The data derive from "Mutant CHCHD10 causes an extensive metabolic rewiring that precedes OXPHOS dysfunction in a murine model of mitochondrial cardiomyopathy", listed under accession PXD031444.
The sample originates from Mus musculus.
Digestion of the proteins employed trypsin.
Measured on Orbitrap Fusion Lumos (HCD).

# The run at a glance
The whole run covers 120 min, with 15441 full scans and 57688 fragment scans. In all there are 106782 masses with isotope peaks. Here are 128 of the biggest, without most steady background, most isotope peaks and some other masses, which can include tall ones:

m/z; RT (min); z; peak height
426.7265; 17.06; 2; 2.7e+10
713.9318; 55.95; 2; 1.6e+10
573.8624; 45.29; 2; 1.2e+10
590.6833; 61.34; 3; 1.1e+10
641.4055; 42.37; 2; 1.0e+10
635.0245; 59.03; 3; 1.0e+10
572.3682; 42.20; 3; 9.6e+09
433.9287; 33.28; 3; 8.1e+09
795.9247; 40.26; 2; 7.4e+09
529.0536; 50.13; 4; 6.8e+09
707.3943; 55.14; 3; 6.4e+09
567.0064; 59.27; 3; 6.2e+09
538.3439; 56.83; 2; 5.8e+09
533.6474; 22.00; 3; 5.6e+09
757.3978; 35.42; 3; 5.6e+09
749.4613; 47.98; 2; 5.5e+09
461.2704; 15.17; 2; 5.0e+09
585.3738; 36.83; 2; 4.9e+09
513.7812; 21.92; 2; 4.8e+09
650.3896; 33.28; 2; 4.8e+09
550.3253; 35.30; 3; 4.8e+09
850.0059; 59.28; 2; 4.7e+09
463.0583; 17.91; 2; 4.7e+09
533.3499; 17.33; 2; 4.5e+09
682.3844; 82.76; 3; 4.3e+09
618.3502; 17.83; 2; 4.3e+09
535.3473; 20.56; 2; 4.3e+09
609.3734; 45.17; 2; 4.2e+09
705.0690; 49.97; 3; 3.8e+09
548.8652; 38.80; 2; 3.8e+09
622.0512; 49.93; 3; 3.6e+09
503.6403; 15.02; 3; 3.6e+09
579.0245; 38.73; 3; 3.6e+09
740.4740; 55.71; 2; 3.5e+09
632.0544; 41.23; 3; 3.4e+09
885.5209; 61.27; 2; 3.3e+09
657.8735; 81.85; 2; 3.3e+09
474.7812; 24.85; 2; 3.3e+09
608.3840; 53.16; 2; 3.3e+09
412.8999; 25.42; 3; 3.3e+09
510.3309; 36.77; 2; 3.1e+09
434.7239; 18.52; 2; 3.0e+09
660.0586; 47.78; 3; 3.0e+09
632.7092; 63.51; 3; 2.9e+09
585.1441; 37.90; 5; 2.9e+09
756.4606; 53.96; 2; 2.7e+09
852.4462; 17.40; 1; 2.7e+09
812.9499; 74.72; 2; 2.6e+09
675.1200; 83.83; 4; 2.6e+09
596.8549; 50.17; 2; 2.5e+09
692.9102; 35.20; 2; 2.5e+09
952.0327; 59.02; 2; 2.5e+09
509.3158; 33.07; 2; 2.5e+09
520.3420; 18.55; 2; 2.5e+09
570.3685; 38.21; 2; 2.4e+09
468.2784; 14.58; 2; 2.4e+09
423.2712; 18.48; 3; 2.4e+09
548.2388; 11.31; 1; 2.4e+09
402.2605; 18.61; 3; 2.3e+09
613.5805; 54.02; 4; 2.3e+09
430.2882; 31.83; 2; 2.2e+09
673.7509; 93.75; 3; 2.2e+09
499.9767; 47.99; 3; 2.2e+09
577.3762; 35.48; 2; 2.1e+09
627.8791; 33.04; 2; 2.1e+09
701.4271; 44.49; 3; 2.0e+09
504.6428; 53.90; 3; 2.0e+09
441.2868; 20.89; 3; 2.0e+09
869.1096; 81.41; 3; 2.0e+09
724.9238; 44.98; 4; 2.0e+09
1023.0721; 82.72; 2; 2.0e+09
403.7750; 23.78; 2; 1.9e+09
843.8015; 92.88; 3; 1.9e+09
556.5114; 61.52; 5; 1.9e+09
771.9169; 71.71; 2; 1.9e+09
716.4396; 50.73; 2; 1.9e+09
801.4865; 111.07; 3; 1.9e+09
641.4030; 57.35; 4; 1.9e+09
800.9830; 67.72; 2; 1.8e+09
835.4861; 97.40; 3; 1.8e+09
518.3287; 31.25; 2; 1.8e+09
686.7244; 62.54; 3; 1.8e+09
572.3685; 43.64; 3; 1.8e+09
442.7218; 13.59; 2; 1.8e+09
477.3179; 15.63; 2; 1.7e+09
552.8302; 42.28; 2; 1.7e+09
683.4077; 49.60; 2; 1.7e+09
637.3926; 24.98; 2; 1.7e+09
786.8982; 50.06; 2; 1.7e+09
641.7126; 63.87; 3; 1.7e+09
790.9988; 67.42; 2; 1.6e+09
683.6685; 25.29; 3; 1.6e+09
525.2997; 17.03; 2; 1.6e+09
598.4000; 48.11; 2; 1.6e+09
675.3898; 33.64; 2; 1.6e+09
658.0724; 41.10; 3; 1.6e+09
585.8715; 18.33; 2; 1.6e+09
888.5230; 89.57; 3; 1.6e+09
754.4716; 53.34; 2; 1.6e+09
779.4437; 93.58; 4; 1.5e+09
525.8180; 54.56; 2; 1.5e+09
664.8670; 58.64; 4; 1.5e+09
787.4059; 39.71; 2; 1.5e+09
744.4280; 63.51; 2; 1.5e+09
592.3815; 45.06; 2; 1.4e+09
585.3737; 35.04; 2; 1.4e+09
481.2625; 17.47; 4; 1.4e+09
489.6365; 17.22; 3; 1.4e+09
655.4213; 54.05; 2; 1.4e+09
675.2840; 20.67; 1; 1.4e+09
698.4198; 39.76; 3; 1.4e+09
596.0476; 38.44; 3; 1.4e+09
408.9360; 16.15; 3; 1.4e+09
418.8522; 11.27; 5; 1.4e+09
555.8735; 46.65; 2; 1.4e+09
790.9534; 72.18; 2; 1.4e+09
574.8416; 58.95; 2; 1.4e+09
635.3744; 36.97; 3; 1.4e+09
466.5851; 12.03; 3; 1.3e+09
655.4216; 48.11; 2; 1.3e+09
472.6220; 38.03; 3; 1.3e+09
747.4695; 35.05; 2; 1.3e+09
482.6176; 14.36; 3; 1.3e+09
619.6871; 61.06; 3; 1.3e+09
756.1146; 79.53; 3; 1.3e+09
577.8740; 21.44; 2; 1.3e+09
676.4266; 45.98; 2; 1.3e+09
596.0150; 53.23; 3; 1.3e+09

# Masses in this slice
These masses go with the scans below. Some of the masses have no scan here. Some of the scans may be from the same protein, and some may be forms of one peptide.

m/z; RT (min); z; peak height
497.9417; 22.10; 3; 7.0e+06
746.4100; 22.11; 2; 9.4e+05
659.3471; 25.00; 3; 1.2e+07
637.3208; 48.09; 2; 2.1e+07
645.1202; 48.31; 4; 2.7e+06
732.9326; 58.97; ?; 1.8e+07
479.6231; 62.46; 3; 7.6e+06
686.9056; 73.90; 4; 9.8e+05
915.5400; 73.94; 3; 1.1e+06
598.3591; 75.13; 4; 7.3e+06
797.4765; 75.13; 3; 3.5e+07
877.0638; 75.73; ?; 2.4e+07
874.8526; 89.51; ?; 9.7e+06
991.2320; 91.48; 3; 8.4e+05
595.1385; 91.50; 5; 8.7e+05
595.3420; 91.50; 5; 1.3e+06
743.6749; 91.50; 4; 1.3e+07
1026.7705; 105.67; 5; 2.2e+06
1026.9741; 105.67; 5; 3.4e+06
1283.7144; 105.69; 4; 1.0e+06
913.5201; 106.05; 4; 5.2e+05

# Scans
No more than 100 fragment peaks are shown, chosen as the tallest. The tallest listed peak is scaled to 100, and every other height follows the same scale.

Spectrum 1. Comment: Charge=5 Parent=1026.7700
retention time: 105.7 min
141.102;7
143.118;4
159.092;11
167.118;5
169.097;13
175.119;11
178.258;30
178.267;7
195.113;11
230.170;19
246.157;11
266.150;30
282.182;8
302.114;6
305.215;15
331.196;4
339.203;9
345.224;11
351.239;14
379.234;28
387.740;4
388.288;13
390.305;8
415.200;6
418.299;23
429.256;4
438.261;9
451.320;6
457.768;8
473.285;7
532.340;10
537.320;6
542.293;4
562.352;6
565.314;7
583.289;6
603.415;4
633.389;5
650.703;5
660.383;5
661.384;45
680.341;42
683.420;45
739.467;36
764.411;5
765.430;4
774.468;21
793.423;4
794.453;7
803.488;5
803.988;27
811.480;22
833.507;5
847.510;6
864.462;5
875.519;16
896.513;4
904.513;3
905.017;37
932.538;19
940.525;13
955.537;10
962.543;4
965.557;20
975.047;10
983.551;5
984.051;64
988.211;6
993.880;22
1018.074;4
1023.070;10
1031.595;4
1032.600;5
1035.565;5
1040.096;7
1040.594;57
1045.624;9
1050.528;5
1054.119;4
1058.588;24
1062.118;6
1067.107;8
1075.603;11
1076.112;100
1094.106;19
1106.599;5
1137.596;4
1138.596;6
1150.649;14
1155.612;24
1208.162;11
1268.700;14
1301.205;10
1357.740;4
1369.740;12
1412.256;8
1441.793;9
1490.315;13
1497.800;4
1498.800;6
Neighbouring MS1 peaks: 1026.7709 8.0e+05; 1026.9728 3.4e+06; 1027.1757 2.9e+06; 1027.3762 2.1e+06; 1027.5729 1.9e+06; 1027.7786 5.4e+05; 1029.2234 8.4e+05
Proposed peptide: [TMTpro]-INELTGIK[TMTpro]ESDTGLAPPALWDLAADK[TMTpro]QTLQSEQPLQVAR [99%]
Source protein: 26S proteasome regulatory subunit 7 (Psmc2, P46471)
Assignments: y1 +R (175.119); y2 +A (246.157); y3 +V (345.224); y4 +Q (473.285); y6 +PL (683.420); y7 +Q (811.480); y8 +E (940.525); y10 +QS (1155.612); y11 +L (1268.700); y12 +T (1369.740); y13 +Q (1497.800); y14 2+ +K[TMTpro] (965.557); y15 2+ +D (1023.070); y16 2+ +A (1058.588); y17 2+ +A (1094.106); y18 2+ +L (1150.649); y19 2+ +D (1208.162); y20 2+ +W (1301.205); y21 2+ +L (1357.740); y23 2+ +PA (1441.793); y24 2+ +P (1490.315); y24 3+ (993.880); b1 +[TMTpro]-I (418.299); b2 +N (532.340); b3 +E (661.384); b4 +L (774.468); b5 +T (875.519); b6 +G (932.538); b7 +I (1045.624); b8 2+ +K[TMTpro] (739.467); b9 2+ +E (803.988); b10 2+ +S (847.510); b11 2+ +D (905.017); b12 2+ +T (955.537); b13 2+ +G (984.051); b14 2+ +L (1040.594); b15 2+ +A (1076.112); y7-NH3 (794.453); y10-H2O (1137.596); y10-NH3 (1138.596); b13-H2O 2+ (975.047); b14-H2O 2+ (1031.595); b15-H2O 2+ (1067.107); a1 (390.305); a3 (633.389); AP-CO internal (141.102); PP-CO internal (167.118); AP internal (169.097); PP internal (195.113); APP internal (266.150); LAP internal (282.182); WD internal (302.114); QPL internal (339.203); LAPP internal (379.234); LWD internal (415.200); K[TMTpro]E internal (562.352); PPALW internal (565.314); PALWD internal (583.289); GIK[TMTpro] internal (603.415); PPALWD internal (680.341); K[TMTpro]ESD internal (764.411); W immonium (159.092); intact tag (305.215); y13 isotope (1498.800)

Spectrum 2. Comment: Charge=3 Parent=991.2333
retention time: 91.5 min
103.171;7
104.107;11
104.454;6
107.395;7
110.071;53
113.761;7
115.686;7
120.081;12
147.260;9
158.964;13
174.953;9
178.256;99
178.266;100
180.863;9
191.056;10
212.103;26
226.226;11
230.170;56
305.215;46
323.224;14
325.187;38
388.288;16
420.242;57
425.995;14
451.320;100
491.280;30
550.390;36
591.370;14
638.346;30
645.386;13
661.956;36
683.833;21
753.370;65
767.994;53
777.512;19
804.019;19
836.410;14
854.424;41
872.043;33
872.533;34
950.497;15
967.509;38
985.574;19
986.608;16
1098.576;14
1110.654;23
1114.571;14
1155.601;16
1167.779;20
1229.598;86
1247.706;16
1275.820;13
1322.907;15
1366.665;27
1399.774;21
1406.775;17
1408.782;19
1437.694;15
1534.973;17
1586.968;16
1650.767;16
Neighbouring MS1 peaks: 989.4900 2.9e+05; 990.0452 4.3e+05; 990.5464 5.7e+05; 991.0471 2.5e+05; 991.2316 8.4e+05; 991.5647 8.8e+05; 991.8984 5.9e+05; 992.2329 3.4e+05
Proposed peptide: [TMTpro]-DAFDTLFDHAPDK[TMTpro]LNLVK[TMTpro] [99%]
Source protein: Beta-parvin (Parvb, Q9ES46)
Assignments: y1 +K[TMTpro] (451.320); y2 +V (550.390); y4 +NL (777.512); y6 +K[TMTpro]L (1322.907); y6 2+ (661.956); y8 +PD (1534.973); y8 2+ (767.994); y10 2+ +HA (872.043); b1 +[TMTpro]-D (420.242); b2 +A (491.280); b3 +F (638.346); b4 +D (753.370); b5 +T (854.424); b6 +L (967.509); b7 +F (1114.571); b8 +D (1229.598); b9 +H (1366.665); b9 2+ (683.833); b10 +A (1437.694); b5-H2O (836.410); PDK[TMTpro] internal (645.386); H immonium (110.071); F immonium (120.081); intact tag (305.215)

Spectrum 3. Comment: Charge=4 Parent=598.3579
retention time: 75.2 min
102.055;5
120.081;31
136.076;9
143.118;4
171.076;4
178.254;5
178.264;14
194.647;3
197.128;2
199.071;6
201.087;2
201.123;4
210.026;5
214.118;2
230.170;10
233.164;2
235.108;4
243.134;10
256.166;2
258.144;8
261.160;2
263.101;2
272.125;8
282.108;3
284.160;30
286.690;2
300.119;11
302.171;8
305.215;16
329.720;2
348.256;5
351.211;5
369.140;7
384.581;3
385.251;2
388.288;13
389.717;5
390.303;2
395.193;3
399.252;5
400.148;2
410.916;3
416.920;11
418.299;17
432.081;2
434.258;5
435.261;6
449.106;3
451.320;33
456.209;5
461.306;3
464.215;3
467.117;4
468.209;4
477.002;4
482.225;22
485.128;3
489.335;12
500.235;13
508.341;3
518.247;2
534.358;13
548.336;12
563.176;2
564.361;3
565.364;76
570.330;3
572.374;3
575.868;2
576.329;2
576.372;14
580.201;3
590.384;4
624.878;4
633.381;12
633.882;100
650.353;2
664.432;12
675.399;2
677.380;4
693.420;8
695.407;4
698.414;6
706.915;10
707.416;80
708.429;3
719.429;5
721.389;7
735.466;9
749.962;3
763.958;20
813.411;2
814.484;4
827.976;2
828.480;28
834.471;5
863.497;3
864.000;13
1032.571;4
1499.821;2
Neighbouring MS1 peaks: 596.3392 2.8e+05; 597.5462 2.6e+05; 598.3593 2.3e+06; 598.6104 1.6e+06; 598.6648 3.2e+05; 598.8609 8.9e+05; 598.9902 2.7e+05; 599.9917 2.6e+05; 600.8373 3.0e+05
Proposed peptide: [TMTpro]-IATEK[TMTpro]DFLEAVNK[TMTpro] [99%]
Source protein: 26S proteasome regulatory subunit 7 (Psmc2, P46471)
Assignments: y1 +K[TMTpro] (451.320); y2 +N (565.364); y3 +V (664.432); y4 +A (735.466); b1 +[TMTpro]-I (418.299); b2 +A (489.335); b3 +T (590.384); b4 +E (719.429); b5 2+ +K[TMTpro] (576.372); b6 2+ +D (633.882); b7 2+ +F (707.416); b8 2+ +L (763.958); b9 2+ +E (828.480); b10 2+ +A (864.000); y2-NH3 (548.336); b3-H2O (572.374); b6-H2O 2+ (624.878); b7-H2O 2+ (698.414); a1 (390.303); EA internal (201.087); VN internal (214.118); FL-CO internal (233.164); DF-CO internal (235.108); LE internal (243.134); FL internal (261.160); DF internal (263.101); EK[TMTpro]D internal (677.380); K[TMTpro]DF internal (695.407); E immonium (102.055); F immonium (120.081); intact tag (305.215)

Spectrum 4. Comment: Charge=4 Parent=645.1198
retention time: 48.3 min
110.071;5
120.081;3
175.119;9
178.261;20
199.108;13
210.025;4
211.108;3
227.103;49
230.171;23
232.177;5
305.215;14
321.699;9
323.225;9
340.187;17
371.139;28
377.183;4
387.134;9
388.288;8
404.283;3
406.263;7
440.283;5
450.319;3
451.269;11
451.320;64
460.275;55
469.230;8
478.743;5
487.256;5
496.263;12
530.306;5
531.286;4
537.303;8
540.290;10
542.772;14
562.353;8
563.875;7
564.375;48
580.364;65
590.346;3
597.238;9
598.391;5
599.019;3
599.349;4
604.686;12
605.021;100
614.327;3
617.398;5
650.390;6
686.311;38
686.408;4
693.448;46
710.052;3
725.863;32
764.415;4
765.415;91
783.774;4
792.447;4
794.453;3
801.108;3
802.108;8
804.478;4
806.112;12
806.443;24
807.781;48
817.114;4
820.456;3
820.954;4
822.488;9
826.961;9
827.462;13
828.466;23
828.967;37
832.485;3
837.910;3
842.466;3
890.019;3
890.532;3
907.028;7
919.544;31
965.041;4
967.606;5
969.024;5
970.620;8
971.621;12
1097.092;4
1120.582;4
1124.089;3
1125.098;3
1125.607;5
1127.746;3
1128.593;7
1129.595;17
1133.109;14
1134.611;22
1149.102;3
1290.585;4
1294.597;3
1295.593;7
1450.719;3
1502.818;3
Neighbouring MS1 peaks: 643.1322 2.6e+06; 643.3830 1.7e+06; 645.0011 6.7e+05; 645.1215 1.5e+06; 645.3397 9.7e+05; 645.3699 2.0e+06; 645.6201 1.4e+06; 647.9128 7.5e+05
Proposed peptide: [TMTpro]-TMIDPTSREDPK[TMTpro]FK[TMTpro] [99%]
Source protein: Beta-parvin (Parvb, Q9ES46)
Assignments: y1 +K[TMTpro] (451.320); y2 +F (598.391); y4 +PK[TMTpro] (1127.746); y4 2+ (564.375); y6 2+ +ED (686.408); y10 2+ (907.028); y10 3+ (605.021); b1 +[TMTpro]-T (406.263); b2 +M (537.303); b3 +I (650.390); b4 +D (765.415); b10 (1450.719); b10 2+ (725.863); PTSRED internal (686.311); F immonium (120.081); intact tag (305.215)

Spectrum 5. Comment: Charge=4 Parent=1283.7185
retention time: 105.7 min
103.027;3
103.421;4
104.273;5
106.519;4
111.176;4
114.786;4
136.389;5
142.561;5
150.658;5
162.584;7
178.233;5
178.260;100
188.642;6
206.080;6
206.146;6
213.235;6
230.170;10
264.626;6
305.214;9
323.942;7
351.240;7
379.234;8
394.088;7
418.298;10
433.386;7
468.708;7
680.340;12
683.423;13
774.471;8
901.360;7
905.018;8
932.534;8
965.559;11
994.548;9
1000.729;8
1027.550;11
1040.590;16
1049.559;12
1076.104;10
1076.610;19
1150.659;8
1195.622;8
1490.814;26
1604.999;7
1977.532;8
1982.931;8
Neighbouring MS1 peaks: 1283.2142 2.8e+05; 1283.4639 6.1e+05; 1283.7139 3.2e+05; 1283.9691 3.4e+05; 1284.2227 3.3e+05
Proposed peptide: [TMTpro]-INELTGIK[TMTpro]ESDTGLAPPALWDLAADK[TMTpro]QTLQSEQPLQVAR isolated at M+2 [90%]
Source protein: 26S proteasome regulatory subunit 7 (Psmc2, P46471)
Assignments: y6 (683.423); y9 +SEQ (1027.550); y14 2+ (965.559); y18 2+ (1150.659); b1 +[TMTpro]-I (418.298); b4 +NEL (774.471); b6 +TG (932.534); b11 2+ (905.018); b14 2+ +TGL (1040.590); b15 2+ +A (1076.104); LAPP internal (379.234); PPALWD internal (680.340); intact tag (305.214); b15 2+ isotope (1076.610)

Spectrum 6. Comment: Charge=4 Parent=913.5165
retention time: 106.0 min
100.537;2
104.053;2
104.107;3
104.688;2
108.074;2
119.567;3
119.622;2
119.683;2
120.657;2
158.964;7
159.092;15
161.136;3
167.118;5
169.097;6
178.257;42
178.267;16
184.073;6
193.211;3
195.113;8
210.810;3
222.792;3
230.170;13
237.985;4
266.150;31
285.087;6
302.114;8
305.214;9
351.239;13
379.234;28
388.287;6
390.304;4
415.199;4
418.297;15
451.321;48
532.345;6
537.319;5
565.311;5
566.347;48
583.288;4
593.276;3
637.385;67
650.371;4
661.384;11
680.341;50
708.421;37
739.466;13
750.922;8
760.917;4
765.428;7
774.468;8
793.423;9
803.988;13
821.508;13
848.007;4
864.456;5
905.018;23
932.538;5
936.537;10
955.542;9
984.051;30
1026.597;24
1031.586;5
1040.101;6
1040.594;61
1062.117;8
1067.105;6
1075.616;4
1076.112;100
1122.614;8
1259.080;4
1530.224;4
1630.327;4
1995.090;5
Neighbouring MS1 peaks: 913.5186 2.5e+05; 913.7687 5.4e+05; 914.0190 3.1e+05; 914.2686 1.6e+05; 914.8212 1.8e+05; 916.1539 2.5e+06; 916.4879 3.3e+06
Compared with scan 1, this peptide measures about 1478.78 Da lighter. The peaks in common include scan 1's b6, b8 2+, b9 2+, b11 2+, b12 2+, b13 2+, b14 2+ and b15 2+. Moved by the same mass, divided by the ion's charge: that scan's y24 2+ to 750.922 (y11 2+ here).
Proposed peptide: [TMTpro]-INELTGIK[TMTpro]ESDTGLAPPALWDLAADK[TMTpro] [99%]
Source protein: 26S proteasome regulatory subunit 7 (Psmc2, P46471)
Assignments: y1 +K[TMTpro] (451.321); y2 +D (566.347); y3 +A (637.385); y4 +A (708.421); y5 +L (821.508); y6 +D (936.537); y7 +W (1122.614); y11 2+ (750.922); b1 +[TMTpro]-I (418.297); b2 +N (532.345); b3 +E (661.384); b4 +L (774.468); b6 +TG (932.538); b8 2+ +IK[TMTpro] (739.466); b9 2+ +E (803.988); b11 2+ +SD (905.018); b12 2+ +T (955.542); b13 2+ +G (984.051); b14 2+ +L (1040.594); b15 2+ +A (1076.112); b14-H2O 2+ (1031.586); b15-H2O 2+ (1067.105); a1 (390.304); PP-CO internal (167.118); AP internal (169.097); PP internal (195.113); APP internal (266.150); WD internal (302.114); LAPP internal (379.234); LWD internal (415.199); PPALW internal (565.311); PALWD internal (583.288); PPALWD internal (680.341); W immonium (159.092); intact tag (305.214)

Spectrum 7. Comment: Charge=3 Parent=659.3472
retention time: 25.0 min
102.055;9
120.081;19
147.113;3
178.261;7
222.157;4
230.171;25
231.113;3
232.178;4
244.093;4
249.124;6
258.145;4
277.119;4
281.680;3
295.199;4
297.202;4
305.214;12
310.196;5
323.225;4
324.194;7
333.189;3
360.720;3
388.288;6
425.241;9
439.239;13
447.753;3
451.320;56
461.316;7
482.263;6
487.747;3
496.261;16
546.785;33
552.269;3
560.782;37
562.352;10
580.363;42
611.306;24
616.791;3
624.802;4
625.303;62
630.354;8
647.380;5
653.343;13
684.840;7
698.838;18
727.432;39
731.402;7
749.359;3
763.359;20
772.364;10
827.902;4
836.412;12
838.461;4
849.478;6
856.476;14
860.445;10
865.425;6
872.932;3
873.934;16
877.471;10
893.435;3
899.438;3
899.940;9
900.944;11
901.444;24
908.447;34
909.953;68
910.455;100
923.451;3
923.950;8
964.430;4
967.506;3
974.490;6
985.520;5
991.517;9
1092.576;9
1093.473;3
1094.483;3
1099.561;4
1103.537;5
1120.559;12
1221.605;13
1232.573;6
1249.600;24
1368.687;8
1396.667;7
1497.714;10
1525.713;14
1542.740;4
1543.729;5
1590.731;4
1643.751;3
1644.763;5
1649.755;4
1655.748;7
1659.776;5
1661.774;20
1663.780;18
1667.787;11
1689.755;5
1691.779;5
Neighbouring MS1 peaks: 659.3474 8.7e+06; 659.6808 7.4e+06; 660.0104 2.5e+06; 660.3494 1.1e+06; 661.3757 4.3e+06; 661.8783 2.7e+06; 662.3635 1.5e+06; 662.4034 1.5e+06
Proposed peptide: [TMTpro]-RGETENEEFEK[TMTpro] [99%]
Source protein: Caldesmon 1 (Cald1, E9QA15)
Assignments: y1 +K[TMTpro] (451.320); y2 +E (580.363); y3 +F (727.432); y4 +E (856.476); y5 +E (985.520); y6 +N (1099.561); b1 +[TMTpro]-R (461.316); b3 +GE (647.380); b3 2+ (324.194); b5 +TE (877.471); b5 2+ (439.239); b6 +N (991.517); b6 2+ (496.261); b7 +E (1120.559); b7 2+ (560.782); b8 +E (1249.600); b8 2+ (625.303); b9 +F (1396.667); b9 2+ (698.838); b10 +E (1525.713); b10 2+ (763.359); y2-H2O (562.352); y2-H2O 2+ (281.680); y4-H2O (838.461); y5-H2O (967.506); y10-H2O (1497.714); y10-H2O 2+ (749.359); b3-NH3 (630.354); b4-NH3 (731.402); b5-NH3 (860.445); b6-NH3 (974.490); b6-NH3 2+ (487.747); b7-NH3 (1103.537); b7-NH3 2+ (552.269); b8-NH3 (1232.573); b8-NH3 2+ (616.791); a5 (849.478); a8 (1221.605); precursor-H2O 3+ (653.343); EN internal (244.093); EF-CO internal (249.124); EF internal (277.119); E immonium (102.055); F immonium (120.081); intact tag (305.214)

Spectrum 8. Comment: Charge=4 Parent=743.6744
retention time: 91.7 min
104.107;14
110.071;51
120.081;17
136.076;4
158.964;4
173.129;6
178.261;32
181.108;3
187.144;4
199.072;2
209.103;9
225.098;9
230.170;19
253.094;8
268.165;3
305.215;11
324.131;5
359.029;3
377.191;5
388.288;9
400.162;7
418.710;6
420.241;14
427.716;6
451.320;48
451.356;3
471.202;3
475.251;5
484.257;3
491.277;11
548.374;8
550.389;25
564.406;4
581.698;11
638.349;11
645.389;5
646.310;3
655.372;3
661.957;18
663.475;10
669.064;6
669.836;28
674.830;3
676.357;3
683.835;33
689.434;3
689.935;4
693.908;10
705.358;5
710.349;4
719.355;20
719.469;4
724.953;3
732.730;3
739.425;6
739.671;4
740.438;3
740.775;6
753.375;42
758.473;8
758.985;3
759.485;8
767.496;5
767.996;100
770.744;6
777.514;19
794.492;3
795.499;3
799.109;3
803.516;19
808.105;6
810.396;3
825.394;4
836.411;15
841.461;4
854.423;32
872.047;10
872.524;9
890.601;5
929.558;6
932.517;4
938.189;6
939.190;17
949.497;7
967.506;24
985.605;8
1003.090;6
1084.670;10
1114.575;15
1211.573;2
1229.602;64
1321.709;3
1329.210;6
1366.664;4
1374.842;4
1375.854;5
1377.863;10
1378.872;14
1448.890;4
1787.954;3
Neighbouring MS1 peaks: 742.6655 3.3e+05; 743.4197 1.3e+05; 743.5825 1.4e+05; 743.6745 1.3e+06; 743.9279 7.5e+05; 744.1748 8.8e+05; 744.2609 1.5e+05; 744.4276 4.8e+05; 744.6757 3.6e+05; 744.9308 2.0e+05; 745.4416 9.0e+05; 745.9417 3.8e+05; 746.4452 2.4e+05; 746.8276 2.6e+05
The same neutral mass as scan 2, in a different charge state and at about the same time. Shared peaks include scan 2's b9, b9 2+, y1, y2, y4, y6 2+, y8 2+ and y10 2+.
Proposed peptide: [TMTpro]-DAFDTLFDHAPDK[TMTpro]LNLVK[TMTpro] [99%]
Source protein: Beta-parvin (Parvb, Q9ES46)
Assignments: y1 +K[TMTpro] (451.320); y2 +V (550.389); y3 +L (663.475); y4 +N (777.514); y5 +L (890.601); y6 2+ +K[TMTpro] (661.957); y7 2+ +D (719.469); y8 2+ +P (767.996); y9 2+ +A (803.516); y10 2+ +H (872.047); y10 3+ (581.698); y11 2+ +D (929.558); y12 2+ +F (1003.090); y12 3+ (669.064); y14 3+ +TL (740.438); b1 +[TMTpro]-D (420.241); b2 +A (491.277); b3 +F (638.349); b4 +D (753.375); b5 +T (854.423); b6 +L (967.506); b7 +F (1114.575); b8 +D (1229.602); b9 +H (1366.664); b9 2+ (683.835); b10 2+ +A (719.355); b12 2+ +PD (825.394); b16 3+ (808.105); y8-H2O 2+ (758.985); y8-NH3 2+ (759.485); b5-H2O (836.411); b6-H2O (949.497); b9-H2O 2+ (674.830); b10-H2O 2+ (710.349); precursor-NH3 4+ (739.425); HA-CO internal (181.108); HA internal (209.103); DH-CO internal (225.098); DH internal (253.094); DHA internal (324.131); FDH internal (400.162); FDHA internal (471.202); PDK[TMTpro] internal (645.389); PDK[TMTpro]L internal (758.473); PDK[TMTpro]LNL internal (985.605); H immonium (110.071); F immonium (120.081); intact tag (305.215); precursor-NH3 4+ isotope (739.671); y14 3+ isotope (740.775)

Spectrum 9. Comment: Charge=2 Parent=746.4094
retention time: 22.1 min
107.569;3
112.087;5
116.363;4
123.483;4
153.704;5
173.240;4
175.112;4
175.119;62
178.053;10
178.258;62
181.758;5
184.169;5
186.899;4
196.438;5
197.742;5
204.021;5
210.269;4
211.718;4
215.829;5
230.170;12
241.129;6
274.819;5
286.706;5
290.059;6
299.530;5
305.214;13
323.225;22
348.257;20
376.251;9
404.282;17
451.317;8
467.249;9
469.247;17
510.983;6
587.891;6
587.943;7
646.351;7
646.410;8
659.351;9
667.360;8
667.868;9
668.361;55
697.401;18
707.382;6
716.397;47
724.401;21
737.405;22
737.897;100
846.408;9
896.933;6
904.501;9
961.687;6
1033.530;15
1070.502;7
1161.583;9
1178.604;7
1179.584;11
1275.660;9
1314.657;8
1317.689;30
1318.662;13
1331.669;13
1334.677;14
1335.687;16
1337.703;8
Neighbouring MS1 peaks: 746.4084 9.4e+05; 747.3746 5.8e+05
Proposed peptide: [TMTpro]-VLEEEEQRR [95%]
Source protein: Caldesmon 1 (Cald1, E9QA15)
Assignments: y1 +R (175.119); y6 (846.408); b1 +[TMTpro]-V (404.282); b3 +LE (646.410); b5 +EE (904.501); b6 +E (1033.530); b7 +Q (1161.583); b8 +R (1317.689); b8 2+ (659.351); y8-H2O (1070.502); precursor-H2O 2+ (737.405); precursor-NH3 2+ (737.897); R-NH3 immonium (112.087); intact tag (305.214)

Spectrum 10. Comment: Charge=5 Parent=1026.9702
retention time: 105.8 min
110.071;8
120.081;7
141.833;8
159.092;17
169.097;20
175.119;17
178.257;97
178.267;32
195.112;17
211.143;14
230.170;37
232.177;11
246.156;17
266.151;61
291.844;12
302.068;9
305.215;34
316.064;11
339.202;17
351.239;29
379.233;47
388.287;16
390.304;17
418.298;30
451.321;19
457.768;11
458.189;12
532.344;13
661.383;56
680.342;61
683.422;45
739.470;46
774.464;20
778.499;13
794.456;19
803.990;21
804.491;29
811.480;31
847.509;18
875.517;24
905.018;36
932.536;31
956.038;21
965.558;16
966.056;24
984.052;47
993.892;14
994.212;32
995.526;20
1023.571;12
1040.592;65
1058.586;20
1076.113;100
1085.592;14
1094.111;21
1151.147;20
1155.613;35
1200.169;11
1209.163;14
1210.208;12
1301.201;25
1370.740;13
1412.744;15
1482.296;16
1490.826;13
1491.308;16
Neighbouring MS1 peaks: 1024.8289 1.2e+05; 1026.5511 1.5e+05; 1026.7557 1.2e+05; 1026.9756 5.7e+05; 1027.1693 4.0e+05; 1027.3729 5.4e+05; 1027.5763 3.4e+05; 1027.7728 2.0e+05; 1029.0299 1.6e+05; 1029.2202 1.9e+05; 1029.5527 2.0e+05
Proposed peptide: [TMTpro]-INELTGIK[TMTpro]ESDTGLAPPALWDLAADK[TMTpro]QTLQSEQPLQVAR isolated at M+1 [70%]; or another sequence or form [30%]
Source protein: 26S proteasome regulatory subunit 7 (Psmc2, P46471), if the peptide is right
Assignments: y1 +R (175.119); y2 +A (246.156); y6 (683.422); y7 +Q (811.480); y10 +QSE (1155.613); y14 2+ (965.558); y16 2+ +AD (1058.586); y17 2+ +A (1094.111); y20 2+ +WDL (1301.201); y24 3+ (993.892); b1 +[TMTpro]-I (418.298); b2 +N (532.344); b3 +E (661.383); b4 +L (774.464); b5 +T (875.517); b6 +G (932.536); b8 2+ +IK[TMTpro] (739.470); b9 2+ +E (803.990); b10 2+ +S (847.509); b11 2+ +D (905.018); b13 2+ +TG (984.052); b14 2+ +L (1040.592); b15 2+ +A (1076.113); y7-NH3 (794.456); y17-NH3 2+ (1085.592); b18-NH3 2+ (1200.169); a1 (390.304); AP internal (169.097); PP internal (195.112); PL internal (211.143); APP internal (266.151); QPL internal (339.202); LAPP internal (379.233); PPALWD internal (680.342); W immonium (159.092); intact tag (305.215); b9 2+ isotope (804.491); y14 2+ isotope (966.056)

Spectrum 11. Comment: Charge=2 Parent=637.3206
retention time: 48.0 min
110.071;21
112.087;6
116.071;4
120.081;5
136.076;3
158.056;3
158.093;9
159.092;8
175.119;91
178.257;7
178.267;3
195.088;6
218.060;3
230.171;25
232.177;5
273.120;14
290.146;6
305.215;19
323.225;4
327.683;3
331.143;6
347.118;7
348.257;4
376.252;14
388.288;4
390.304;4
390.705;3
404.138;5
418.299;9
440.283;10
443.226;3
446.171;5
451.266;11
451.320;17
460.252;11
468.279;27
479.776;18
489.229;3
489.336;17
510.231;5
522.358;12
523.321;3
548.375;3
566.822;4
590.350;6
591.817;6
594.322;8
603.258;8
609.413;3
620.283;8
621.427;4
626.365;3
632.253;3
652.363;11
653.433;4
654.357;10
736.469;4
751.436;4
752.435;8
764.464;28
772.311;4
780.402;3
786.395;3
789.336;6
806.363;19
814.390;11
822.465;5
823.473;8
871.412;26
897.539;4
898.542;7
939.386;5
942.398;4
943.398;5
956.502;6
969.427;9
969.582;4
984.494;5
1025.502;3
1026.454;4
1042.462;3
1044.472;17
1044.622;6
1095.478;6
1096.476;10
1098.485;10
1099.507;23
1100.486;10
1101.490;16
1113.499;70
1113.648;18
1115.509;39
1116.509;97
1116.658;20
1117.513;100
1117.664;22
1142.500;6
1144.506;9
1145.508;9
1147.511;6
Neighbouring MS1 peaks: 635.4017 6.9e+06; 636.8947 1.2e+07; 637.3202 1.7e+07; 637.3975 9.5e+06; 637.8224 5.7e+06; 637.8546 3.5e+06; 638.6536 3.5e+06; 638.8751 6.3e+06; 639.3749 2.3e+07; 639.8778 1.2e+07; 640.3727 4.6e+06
Proposed peptide: [TMTpro]-YWC[Carbamidomethyl]GIDR [99%]
Source protein: CMRF35-like molecule 9 (Cd300lg, Q1ERP8)
Assignments: y1 +R (175.119); y2 +D (290.146); y4 +GI (460.252); y5 +C[Carbamidomethyl] (620.283); y6 +W (806.363); b1 +[TMTpro]-Y (468.279); b2 +W (654.357); b3 +C[Carbamidomethyl] (814.390); b4 +G (871.412); b5 +I (984.494); y1-NH3 (158.093); y2-NH3 (273.120); y4-NH3 (443.226); y5-NH3 (603.258); y6-NH3 (789.336); a1 (440.283); a2 (626.365); a3 (786.395); a5 (956.502); C[Carbamidomethyl]GI internal (331.143); WC[Carbamidomethyl]G internal (404.138); C[Carbamidomethyl]GID internal (446.171); R-NH3 immonium (112.087); Y immonium (136.076); W immonium (159.092); intact tag (305.215)

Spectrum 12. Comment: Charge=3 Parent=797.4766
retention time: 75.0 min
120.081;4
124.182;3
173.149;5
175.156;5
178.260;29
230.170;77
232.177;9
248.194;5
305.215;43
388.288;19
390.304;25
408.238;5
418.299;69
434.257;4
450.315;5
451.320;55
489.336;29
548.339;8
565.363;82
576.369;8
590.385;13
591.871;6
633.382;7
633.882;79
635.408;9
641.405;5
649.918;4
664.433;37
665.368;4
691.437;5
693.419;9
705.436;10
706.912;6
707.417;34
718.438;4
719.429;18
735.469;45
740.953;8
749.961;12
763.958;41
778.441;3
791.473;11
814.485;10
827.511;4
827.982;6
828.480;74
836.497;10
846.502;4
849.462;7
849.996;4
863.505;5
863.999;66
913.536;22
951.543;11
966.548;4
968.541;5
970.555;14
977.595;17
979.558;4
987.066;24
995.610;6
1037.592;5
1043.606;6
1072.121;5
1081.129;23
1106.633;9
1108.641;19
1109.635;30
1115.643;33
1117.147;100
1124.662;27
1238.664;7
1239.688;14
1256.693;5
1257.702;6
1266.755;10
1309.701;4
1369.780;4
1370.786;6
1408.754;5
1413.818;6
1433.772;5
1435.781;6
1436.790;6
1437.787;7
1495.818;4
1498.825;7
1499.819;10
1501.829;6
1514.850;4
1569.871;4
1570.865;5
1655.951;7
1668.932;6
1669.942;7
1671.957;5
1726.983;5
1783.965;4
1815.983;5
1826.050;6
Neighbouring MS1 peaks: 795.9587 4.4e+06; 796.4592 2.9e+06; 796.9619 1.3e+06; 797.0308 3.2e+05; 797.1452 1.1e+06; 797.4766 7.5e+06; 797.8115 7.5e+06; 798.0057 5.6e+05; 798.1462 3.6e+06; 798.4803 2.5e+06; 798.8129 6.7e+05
The same neutral mass as scan 3, in a different charge state and at about the same time. The peaks in common include that scan's b7 2+, b8 2+, b9 2+, b10 2+, y1, y2, y3 and y4.
Proposed peptide: [TMTpro]-IATEK[TMTpro]DFLEAVNK[TMTpro] [99%]
Source protein: 26S proteasome regulatory subunit 7 (Psmc2, P46471)
Assignments: y1 +K[TMTpro] (451.320); y2 +N (565.363); y3 +V (664.433); y4 +A (735.469); y6 +LE (977.595); y7 +F (1124.662); y8 +D (1239.688); y9 2+ +K[TMTpro] (836.497); y11 2+ +TE (951.543); y12 2+ +A (987.066); b1 +[TMTpro]-I (418.299); b2 +A (489.336); b3 +T (590.385); b4 +E (719.429); b5 2+ +K[TMTpro] (576.369); b6 +D (1266.755); b6 2+ (633.882); b7 +F (1413.818); b7 2+ (707.417); b8 2+ +L (763.958); b9 +E (1655.951); b9 2+ (828.480); b10 +A (1726.983); b10 2+ (863.999); b11 +V (1826.050); b11 2+ (913.536); b12 2+ +N (970.555); y2-NH3 (548.339); y4-NH3 (718.438); y5-H2O (846.502); y9-NH3 2+ (827.982); a1 (390.304); precursor-H2O 3+ (791.473); F immonium (120.081); intact tag (305.215)

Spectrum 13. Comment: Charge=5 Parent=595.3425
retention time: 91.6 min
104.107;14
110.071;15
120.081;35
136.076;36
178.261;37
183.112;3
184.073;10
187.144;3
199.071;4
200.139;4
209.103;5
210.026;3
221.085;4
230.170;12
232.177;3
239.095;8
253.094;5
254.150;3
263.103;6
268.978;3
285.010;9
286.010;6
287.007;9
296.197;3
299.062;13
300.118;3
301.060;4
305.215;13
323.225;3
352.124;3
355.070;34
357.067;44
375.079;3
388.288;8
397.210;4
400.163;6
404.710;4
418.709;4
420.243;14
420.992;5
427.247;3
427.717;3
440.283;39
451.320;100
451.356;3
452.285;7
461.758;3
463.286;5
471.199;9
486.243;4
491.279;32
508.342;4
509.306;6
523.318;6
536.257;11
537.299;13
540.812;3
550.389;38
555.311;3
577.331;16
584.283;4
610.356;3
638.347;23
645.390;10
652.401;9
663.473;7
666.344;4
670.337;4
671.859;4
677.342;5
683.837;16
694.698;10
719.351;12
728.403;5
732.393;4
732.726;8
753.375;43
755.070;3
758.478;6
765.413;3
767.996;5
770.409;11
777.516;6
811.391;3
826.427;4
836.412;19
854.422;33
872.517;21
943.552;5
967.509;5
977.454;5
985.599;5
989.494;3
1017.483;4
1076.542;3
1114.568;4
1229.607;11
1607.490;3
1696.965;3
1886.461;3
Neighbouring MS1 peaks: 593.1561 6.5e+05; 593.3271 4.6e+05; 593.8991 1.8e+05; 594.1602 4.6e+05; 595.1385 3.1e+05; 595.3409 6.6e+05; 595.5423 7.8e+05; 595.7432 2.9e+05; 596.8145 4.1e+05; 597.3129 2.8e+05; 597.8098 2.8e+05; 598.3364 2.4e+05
Proposed peptide: [TMTpro]-DAFDTLFDHAPDK[TMTpro]LNLVK[TMTpro] isolated at M+1 [99%]
Source protein: Beta-parvin (Parvb, Q9ES46)
Assignments: y1 +K[TMTpro] (451.320); y2 +V (550.389); y3 +L (663.473); y4 +N (777.516); y8 2+ (767.996); b1 +[TMTpro]-D (420.243); b2 +A (491.279); b3 +F (638.347); b4 +D (753.375); b5 +T (854.422); b6 +L (967.509); b7 +F (1114.568); b8 +D (1229.607); b9 2+ +H (683.837); b10 2+ +A (719.351); b13 3+ +PDK[TMTpro] (694.698); b14 3+ +L (732.393); b15 3+ +N (770.409); b5-H2O (836.412); a2 (463.286); a3 (610.356); a5 (826.427); HA internal (209.103); DH internal (253.094); FD internal (263.103); FDH internal (400.163); FDHA internal (471.199); PDK[TMTpro] internal (645.390); PDK[TMTpro]L internal (758.478); PDK[TMTpro]LN internal (872.517); PDK[TMTpro]LNL internal (985.599); H immonium (110.071); F immonium (120.081); intact tag (305.215); b14 3+ isotope (732.726)

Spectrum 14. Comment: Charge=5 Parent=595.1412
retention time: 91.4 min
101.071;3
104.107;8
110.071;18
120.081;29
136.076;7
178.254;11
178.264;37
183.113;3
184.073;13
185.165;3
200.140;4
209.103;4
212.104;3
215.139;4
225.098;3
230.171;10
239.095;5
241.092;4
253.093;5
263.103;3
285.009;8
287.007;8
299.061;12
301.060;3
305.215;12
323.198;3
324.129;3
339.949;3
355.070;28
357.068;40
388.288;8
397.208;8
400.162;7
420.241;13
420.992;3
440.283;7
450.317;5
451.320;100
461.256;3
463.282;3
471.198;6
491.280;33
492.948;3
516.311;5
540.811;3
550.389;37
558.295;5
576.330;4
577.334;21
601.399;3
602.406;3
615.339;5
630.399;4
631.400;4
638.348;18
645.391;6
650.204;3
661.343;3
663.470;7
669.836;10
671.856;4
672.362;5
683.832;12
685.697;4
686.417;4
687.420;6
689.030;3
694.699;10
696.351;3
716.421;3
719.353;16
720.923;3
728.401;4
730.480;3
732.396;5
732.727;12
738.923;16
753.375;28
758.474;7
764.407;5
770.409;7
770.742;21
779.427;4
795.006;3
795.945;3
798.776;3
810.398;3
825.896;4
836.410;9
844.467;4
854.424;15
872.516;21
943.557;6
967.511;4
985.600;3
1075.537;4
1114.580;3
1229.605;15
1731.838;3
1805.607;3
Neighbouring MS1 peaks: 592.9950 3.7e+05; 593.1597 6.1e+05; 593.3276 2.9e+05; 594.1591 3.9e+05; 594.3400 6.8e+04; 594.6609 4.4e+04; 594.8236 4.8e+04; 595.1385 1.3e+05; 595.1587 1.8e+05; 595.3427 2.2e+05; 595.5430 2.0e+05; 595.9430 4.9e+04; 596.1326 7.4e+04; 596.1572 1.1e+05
Same neutral mass as scan 8, at another charge and at about the same time. Shared peaks include scan 8's b6, b7, b8, b9 2+, b10 2+, y1, y2 and y3.
Proposed peptide: [TMTpro]-DAFDTLFDHAPDK[TMTpro]LNLVK[TMTpro] [99%]
Source protein: Beta-parvin (Parvb, Q9ES46)
Assignments: y1 +K[TMTpro] (451.320); y2 +V (550.389); y3 +L (663.470); b1 +[TMTpro]-D (420.241); b2 +A (491.280); b3 +F (638.348); b4 +D (753.375); b5 +T (854.424); b6 +L (967.511); b7 +F (1114.580); b8 +D (1229.605); b9 2+ +H (683.832); b10 2+ +A (719.353); b13 3+ +PDK[TMTpro] (694.699); b14 3+ +L (732.396); b15 3+ +N (770.409); y9-NH3 2+ (795.006); b5-H2O (836.410); a2 (463.282); HA internal (209.103); TL internal (215.139); DH-CO internal (225.098); DH internal (253.093); FD internal (263.103); DHA internal (324.129); FDH internal (400.162); FDHA internal (471.198); PDK[TMTpro] internal (645.391); PDK[TMTpro]L internal (758.474); PDK[TMTpro]LN internal (872.516); PDK[TMTpro]LNL internal (985.600); H immonium (110.071); F immonium (120.081); intact tag (305.215); b14 3+ isotope (732.727)

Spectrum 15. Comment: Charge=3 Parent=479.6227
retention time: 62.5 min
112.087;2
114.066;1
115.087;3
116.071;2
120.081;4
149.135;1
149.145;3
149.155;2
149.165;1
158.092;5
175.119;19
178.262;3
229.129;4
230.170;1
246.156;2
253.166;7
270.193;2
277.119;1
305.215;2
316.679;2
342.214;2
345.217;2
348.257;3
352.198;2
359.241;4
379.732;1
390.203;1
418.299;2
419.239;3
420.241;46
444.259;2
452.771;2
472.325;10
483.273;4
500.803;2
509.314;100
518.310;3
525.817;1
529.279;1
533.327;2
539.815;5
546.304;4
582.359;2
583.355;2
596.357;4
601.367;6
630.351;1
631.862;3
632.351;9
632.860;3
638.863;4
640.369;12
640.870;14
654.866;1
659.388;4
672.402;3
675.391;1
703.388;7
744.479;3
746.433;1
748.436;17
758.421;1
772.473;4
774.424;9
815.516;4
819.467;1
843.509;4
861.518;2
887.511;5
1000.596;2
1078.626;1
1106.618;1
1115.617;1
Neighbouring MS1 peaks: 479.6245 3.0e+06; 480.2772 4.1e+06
Proposed peptide: [TMTpro]-DIRFELLAR [99%]
Source protein: 26S proteasome regulatory subunit 7 (Psmc2, P46471)
Assignments: y1 +R (175.119); y2 +A (246.156); y3 +L (359.241); y4 +L (472.325); y5 +E (601.367); y6 +F (748.436); y7 2+ +R (452.771); y8 2+ +I (509.314); b1 +[TMTpro]-D (420.241); b2 +I (533.327); b3 2+ +R (345.217); b5 2+ +FE (483.273); b6 +L (1078.626); b6 2+ (539.815); b7 2+ +L (596.357); y1-NH3 (158.092); y2-NH3 (229.129); y3-NH3 (342.214); y5-H2O (583.355); y7-NH3 (887.511); y7-NH3 2+ (444.259); y8-NH3 (1000.596); y8-NH3 2+ (500.803); b3-NH3 (672.402); b4-NH3 (819.467); IR internal (270.193); FE internal (277.119); FEL internal (390.203); IRFE internal (546.304); R-NH3 immonium (112.087); F immonium (120.081); intact tag (305.215)

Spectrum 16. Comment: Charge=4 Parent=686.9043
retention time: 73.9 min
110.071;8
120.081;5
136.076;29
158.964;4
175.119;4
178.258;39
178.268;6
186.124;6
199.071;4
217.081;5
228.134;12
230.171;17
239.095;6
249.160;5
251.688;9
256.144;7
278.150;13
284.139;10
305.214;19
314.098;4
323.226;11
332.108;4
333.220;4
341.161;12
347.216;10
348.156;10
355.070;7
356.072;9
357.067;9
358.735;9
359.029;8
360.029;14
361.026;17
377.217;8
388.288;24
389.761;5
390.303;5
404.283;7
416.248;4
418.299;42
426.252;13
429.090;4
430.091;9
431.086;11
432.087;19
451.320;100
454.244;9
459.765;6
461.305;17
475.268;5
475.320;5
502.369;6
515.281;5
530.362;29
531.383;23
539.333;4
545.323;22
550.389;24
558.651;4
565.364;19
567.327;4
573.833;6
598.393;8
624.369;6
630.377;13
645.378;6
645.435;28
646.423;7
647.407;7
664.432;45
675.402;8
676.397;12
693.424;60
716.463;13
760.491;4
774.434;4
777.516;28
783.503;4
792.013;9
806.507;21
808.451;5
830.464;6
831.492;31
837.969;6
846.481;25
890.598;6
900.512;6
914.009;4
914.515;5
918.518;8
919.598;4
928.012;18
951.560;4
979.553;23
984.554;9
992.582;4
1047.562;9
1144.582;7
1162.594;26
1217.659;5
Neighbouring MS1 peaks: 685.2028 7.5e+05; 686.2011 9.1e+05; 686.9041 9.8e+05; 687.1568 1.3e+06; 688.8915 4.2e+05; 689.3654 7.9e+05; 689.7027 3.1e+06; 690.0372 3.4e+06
Proposed peptide: [TMTpro]-IINADSEDPK[TMTpro]YIINVK[TMTpro] [99%]
Source protein: 26S proteasome regulatory subunit 7 (Psmc2, P46471)
Assignments: y1 +K[TMTpro] (451.320); y2 +V (550.389); y3 +N (664.432); y4 +I (777.516); y5 +I (890.598); y8 2+ +PK[TMTpro]Y (792.013); b1 +[TMTpro]-I (418.299); b2 +I (531.383); b4 +NA (716.463); b5 +D (831.492); b6 +S (918.518); b7 +E (1047.562); b8 +D (1162.594); b10 2+ +PK[TMTpro] (846.481); b11 2+ +Y (928.012); b12 2+ +I (984.554); y3-H2O (646.423); y3-NH3 (647.407); y4-NH3 (760.491); y8-NH3 2+ (783.503); b6-H2O (900.512); b8-H2O (1144.582); b10-NH3 2+ (837.969); a1 (390.303); SE-H2O internal (199.071); SE internal (217.081); IN internal (228.134); DSE-H2O internal (314.098); DSE internal (332.108); PK[TMTpro]-CO internal (502.369); PK[TMTpro] internal (530.362); PK[TMTpro]Y internal (693.424); EDPK[TMTpro] internal (774.434); PK[TMTpro]YI internal (806.507); DPK[TMTpro]Y internal (808.451); PK[TMTpro]YII internal (919.598); Y immonium (136.076); intact tag (305.214)

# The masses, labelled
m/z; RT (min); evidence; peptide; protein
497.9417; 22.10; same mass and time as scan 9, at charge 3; [TMTpro]-VLEEEEQRR; Cald1
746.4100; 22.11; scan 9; [TMTpro]-VLEEEEQRR; Cald1
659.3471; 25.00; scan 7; [TMTpro]-RGETENEEFEK[TMTpro]; Cald1
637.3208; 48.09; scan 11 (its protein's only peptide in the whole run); [TMTpro]-YWC[Carbamidomethyl]GIDR; Cd300lg (rests on one peptide)
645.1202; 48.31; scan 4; [TMTpro]-TMIDPTSREDPK[TMTpro]FK[TMTpro]; Parvb
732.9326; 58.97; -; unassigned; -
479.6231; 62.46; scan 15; [TMTpro]-DIRFELLAR; Psmc2
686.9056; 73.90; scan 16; [TMTpro]-IINADSEDPK[TMTpro]YIINVK[TMTpro]; Psmc2
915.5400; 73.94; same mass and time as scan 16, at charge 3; [TMTpro]-IINADSEDPK[TMTpro]YIINVK[TMTpro]; Psmc2
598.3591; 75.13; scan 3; [TMTpro]-IATEK[TMTpro]DFLEAVNK[TMTpro]; Psmc2
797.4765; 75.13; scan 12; [TMTpro]-IATEK[TMTpro]DFLEAVNK[TMTpro]; Psmc2
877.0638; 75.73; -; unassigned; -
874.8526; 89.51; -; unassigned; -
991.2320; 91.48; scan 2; [TMTpro]-DAFDTLFDHAPDK[TMTpro]LNLVK[TMTpro]; Parvb
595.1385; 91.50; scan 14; [TMTpro]-DAFDTLFDHAPDK[TMTpro]LNLVK[TMTpro]; Parvb
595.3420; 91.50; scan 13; [TMTpro]-DAFDTLFDHAPDK[TMTpro]LNLVK[TMTpro] isolated at M+1; Parvb
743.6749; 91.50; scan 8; [TMTpro]-DAFDTLFDHAPDK[TMTpro]LNLVK[TMTpro]; Parvb
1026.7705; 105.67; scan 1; [TMTpro]-INELTGIK[TMTpro]ESDTGLAPPALWDLAADK[TMTpro]QTLQSEQPLQVAR; Psmc2
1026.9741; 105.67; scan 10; [TMTpro]-INELTGIK[TMTpro]ESDTGLAPPALWDLAADK[TMTpro]QTLQSEQPLQVAR isolated at M+1 (uncertain); Psmc2, if the peptide is right
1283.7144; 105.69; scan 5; [TMTpro]-INELTGIK[TMTpro]ESDTGLAPPALWDLAADK[TMTpro]QTLQSEQPLQVAR isolated at M+2; Psmc2
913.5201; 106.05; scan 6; [TMTpro]-INELTGIK[TMTpro]ESDTGLAPPALWDLAADK[TMTpro]; Psmc2

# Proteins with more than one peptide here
- Scans 1, 3, 5, 6, 12, 15 and 16: 5 peptides of 26S proteasome regulatory subunit 7 (Psmc2, P46471). These scans cover residues 59-97, 101-116, 367-375 and 403-415 of its 433 residues. Scan 10 may belong here too.
- Scans 2, 4, 8, 13 and 14: 2 peptides of Beta-parvin (Parvb, Q9ES46). These scans cover residues 75-88 and 241-258 of its 365 residues.
- Scans 7 and 9: 2 peptides of Caldesmon 1 (Cald1, E9QA15). These scans cover residues 519-529 and 554-562 of its 768 residues.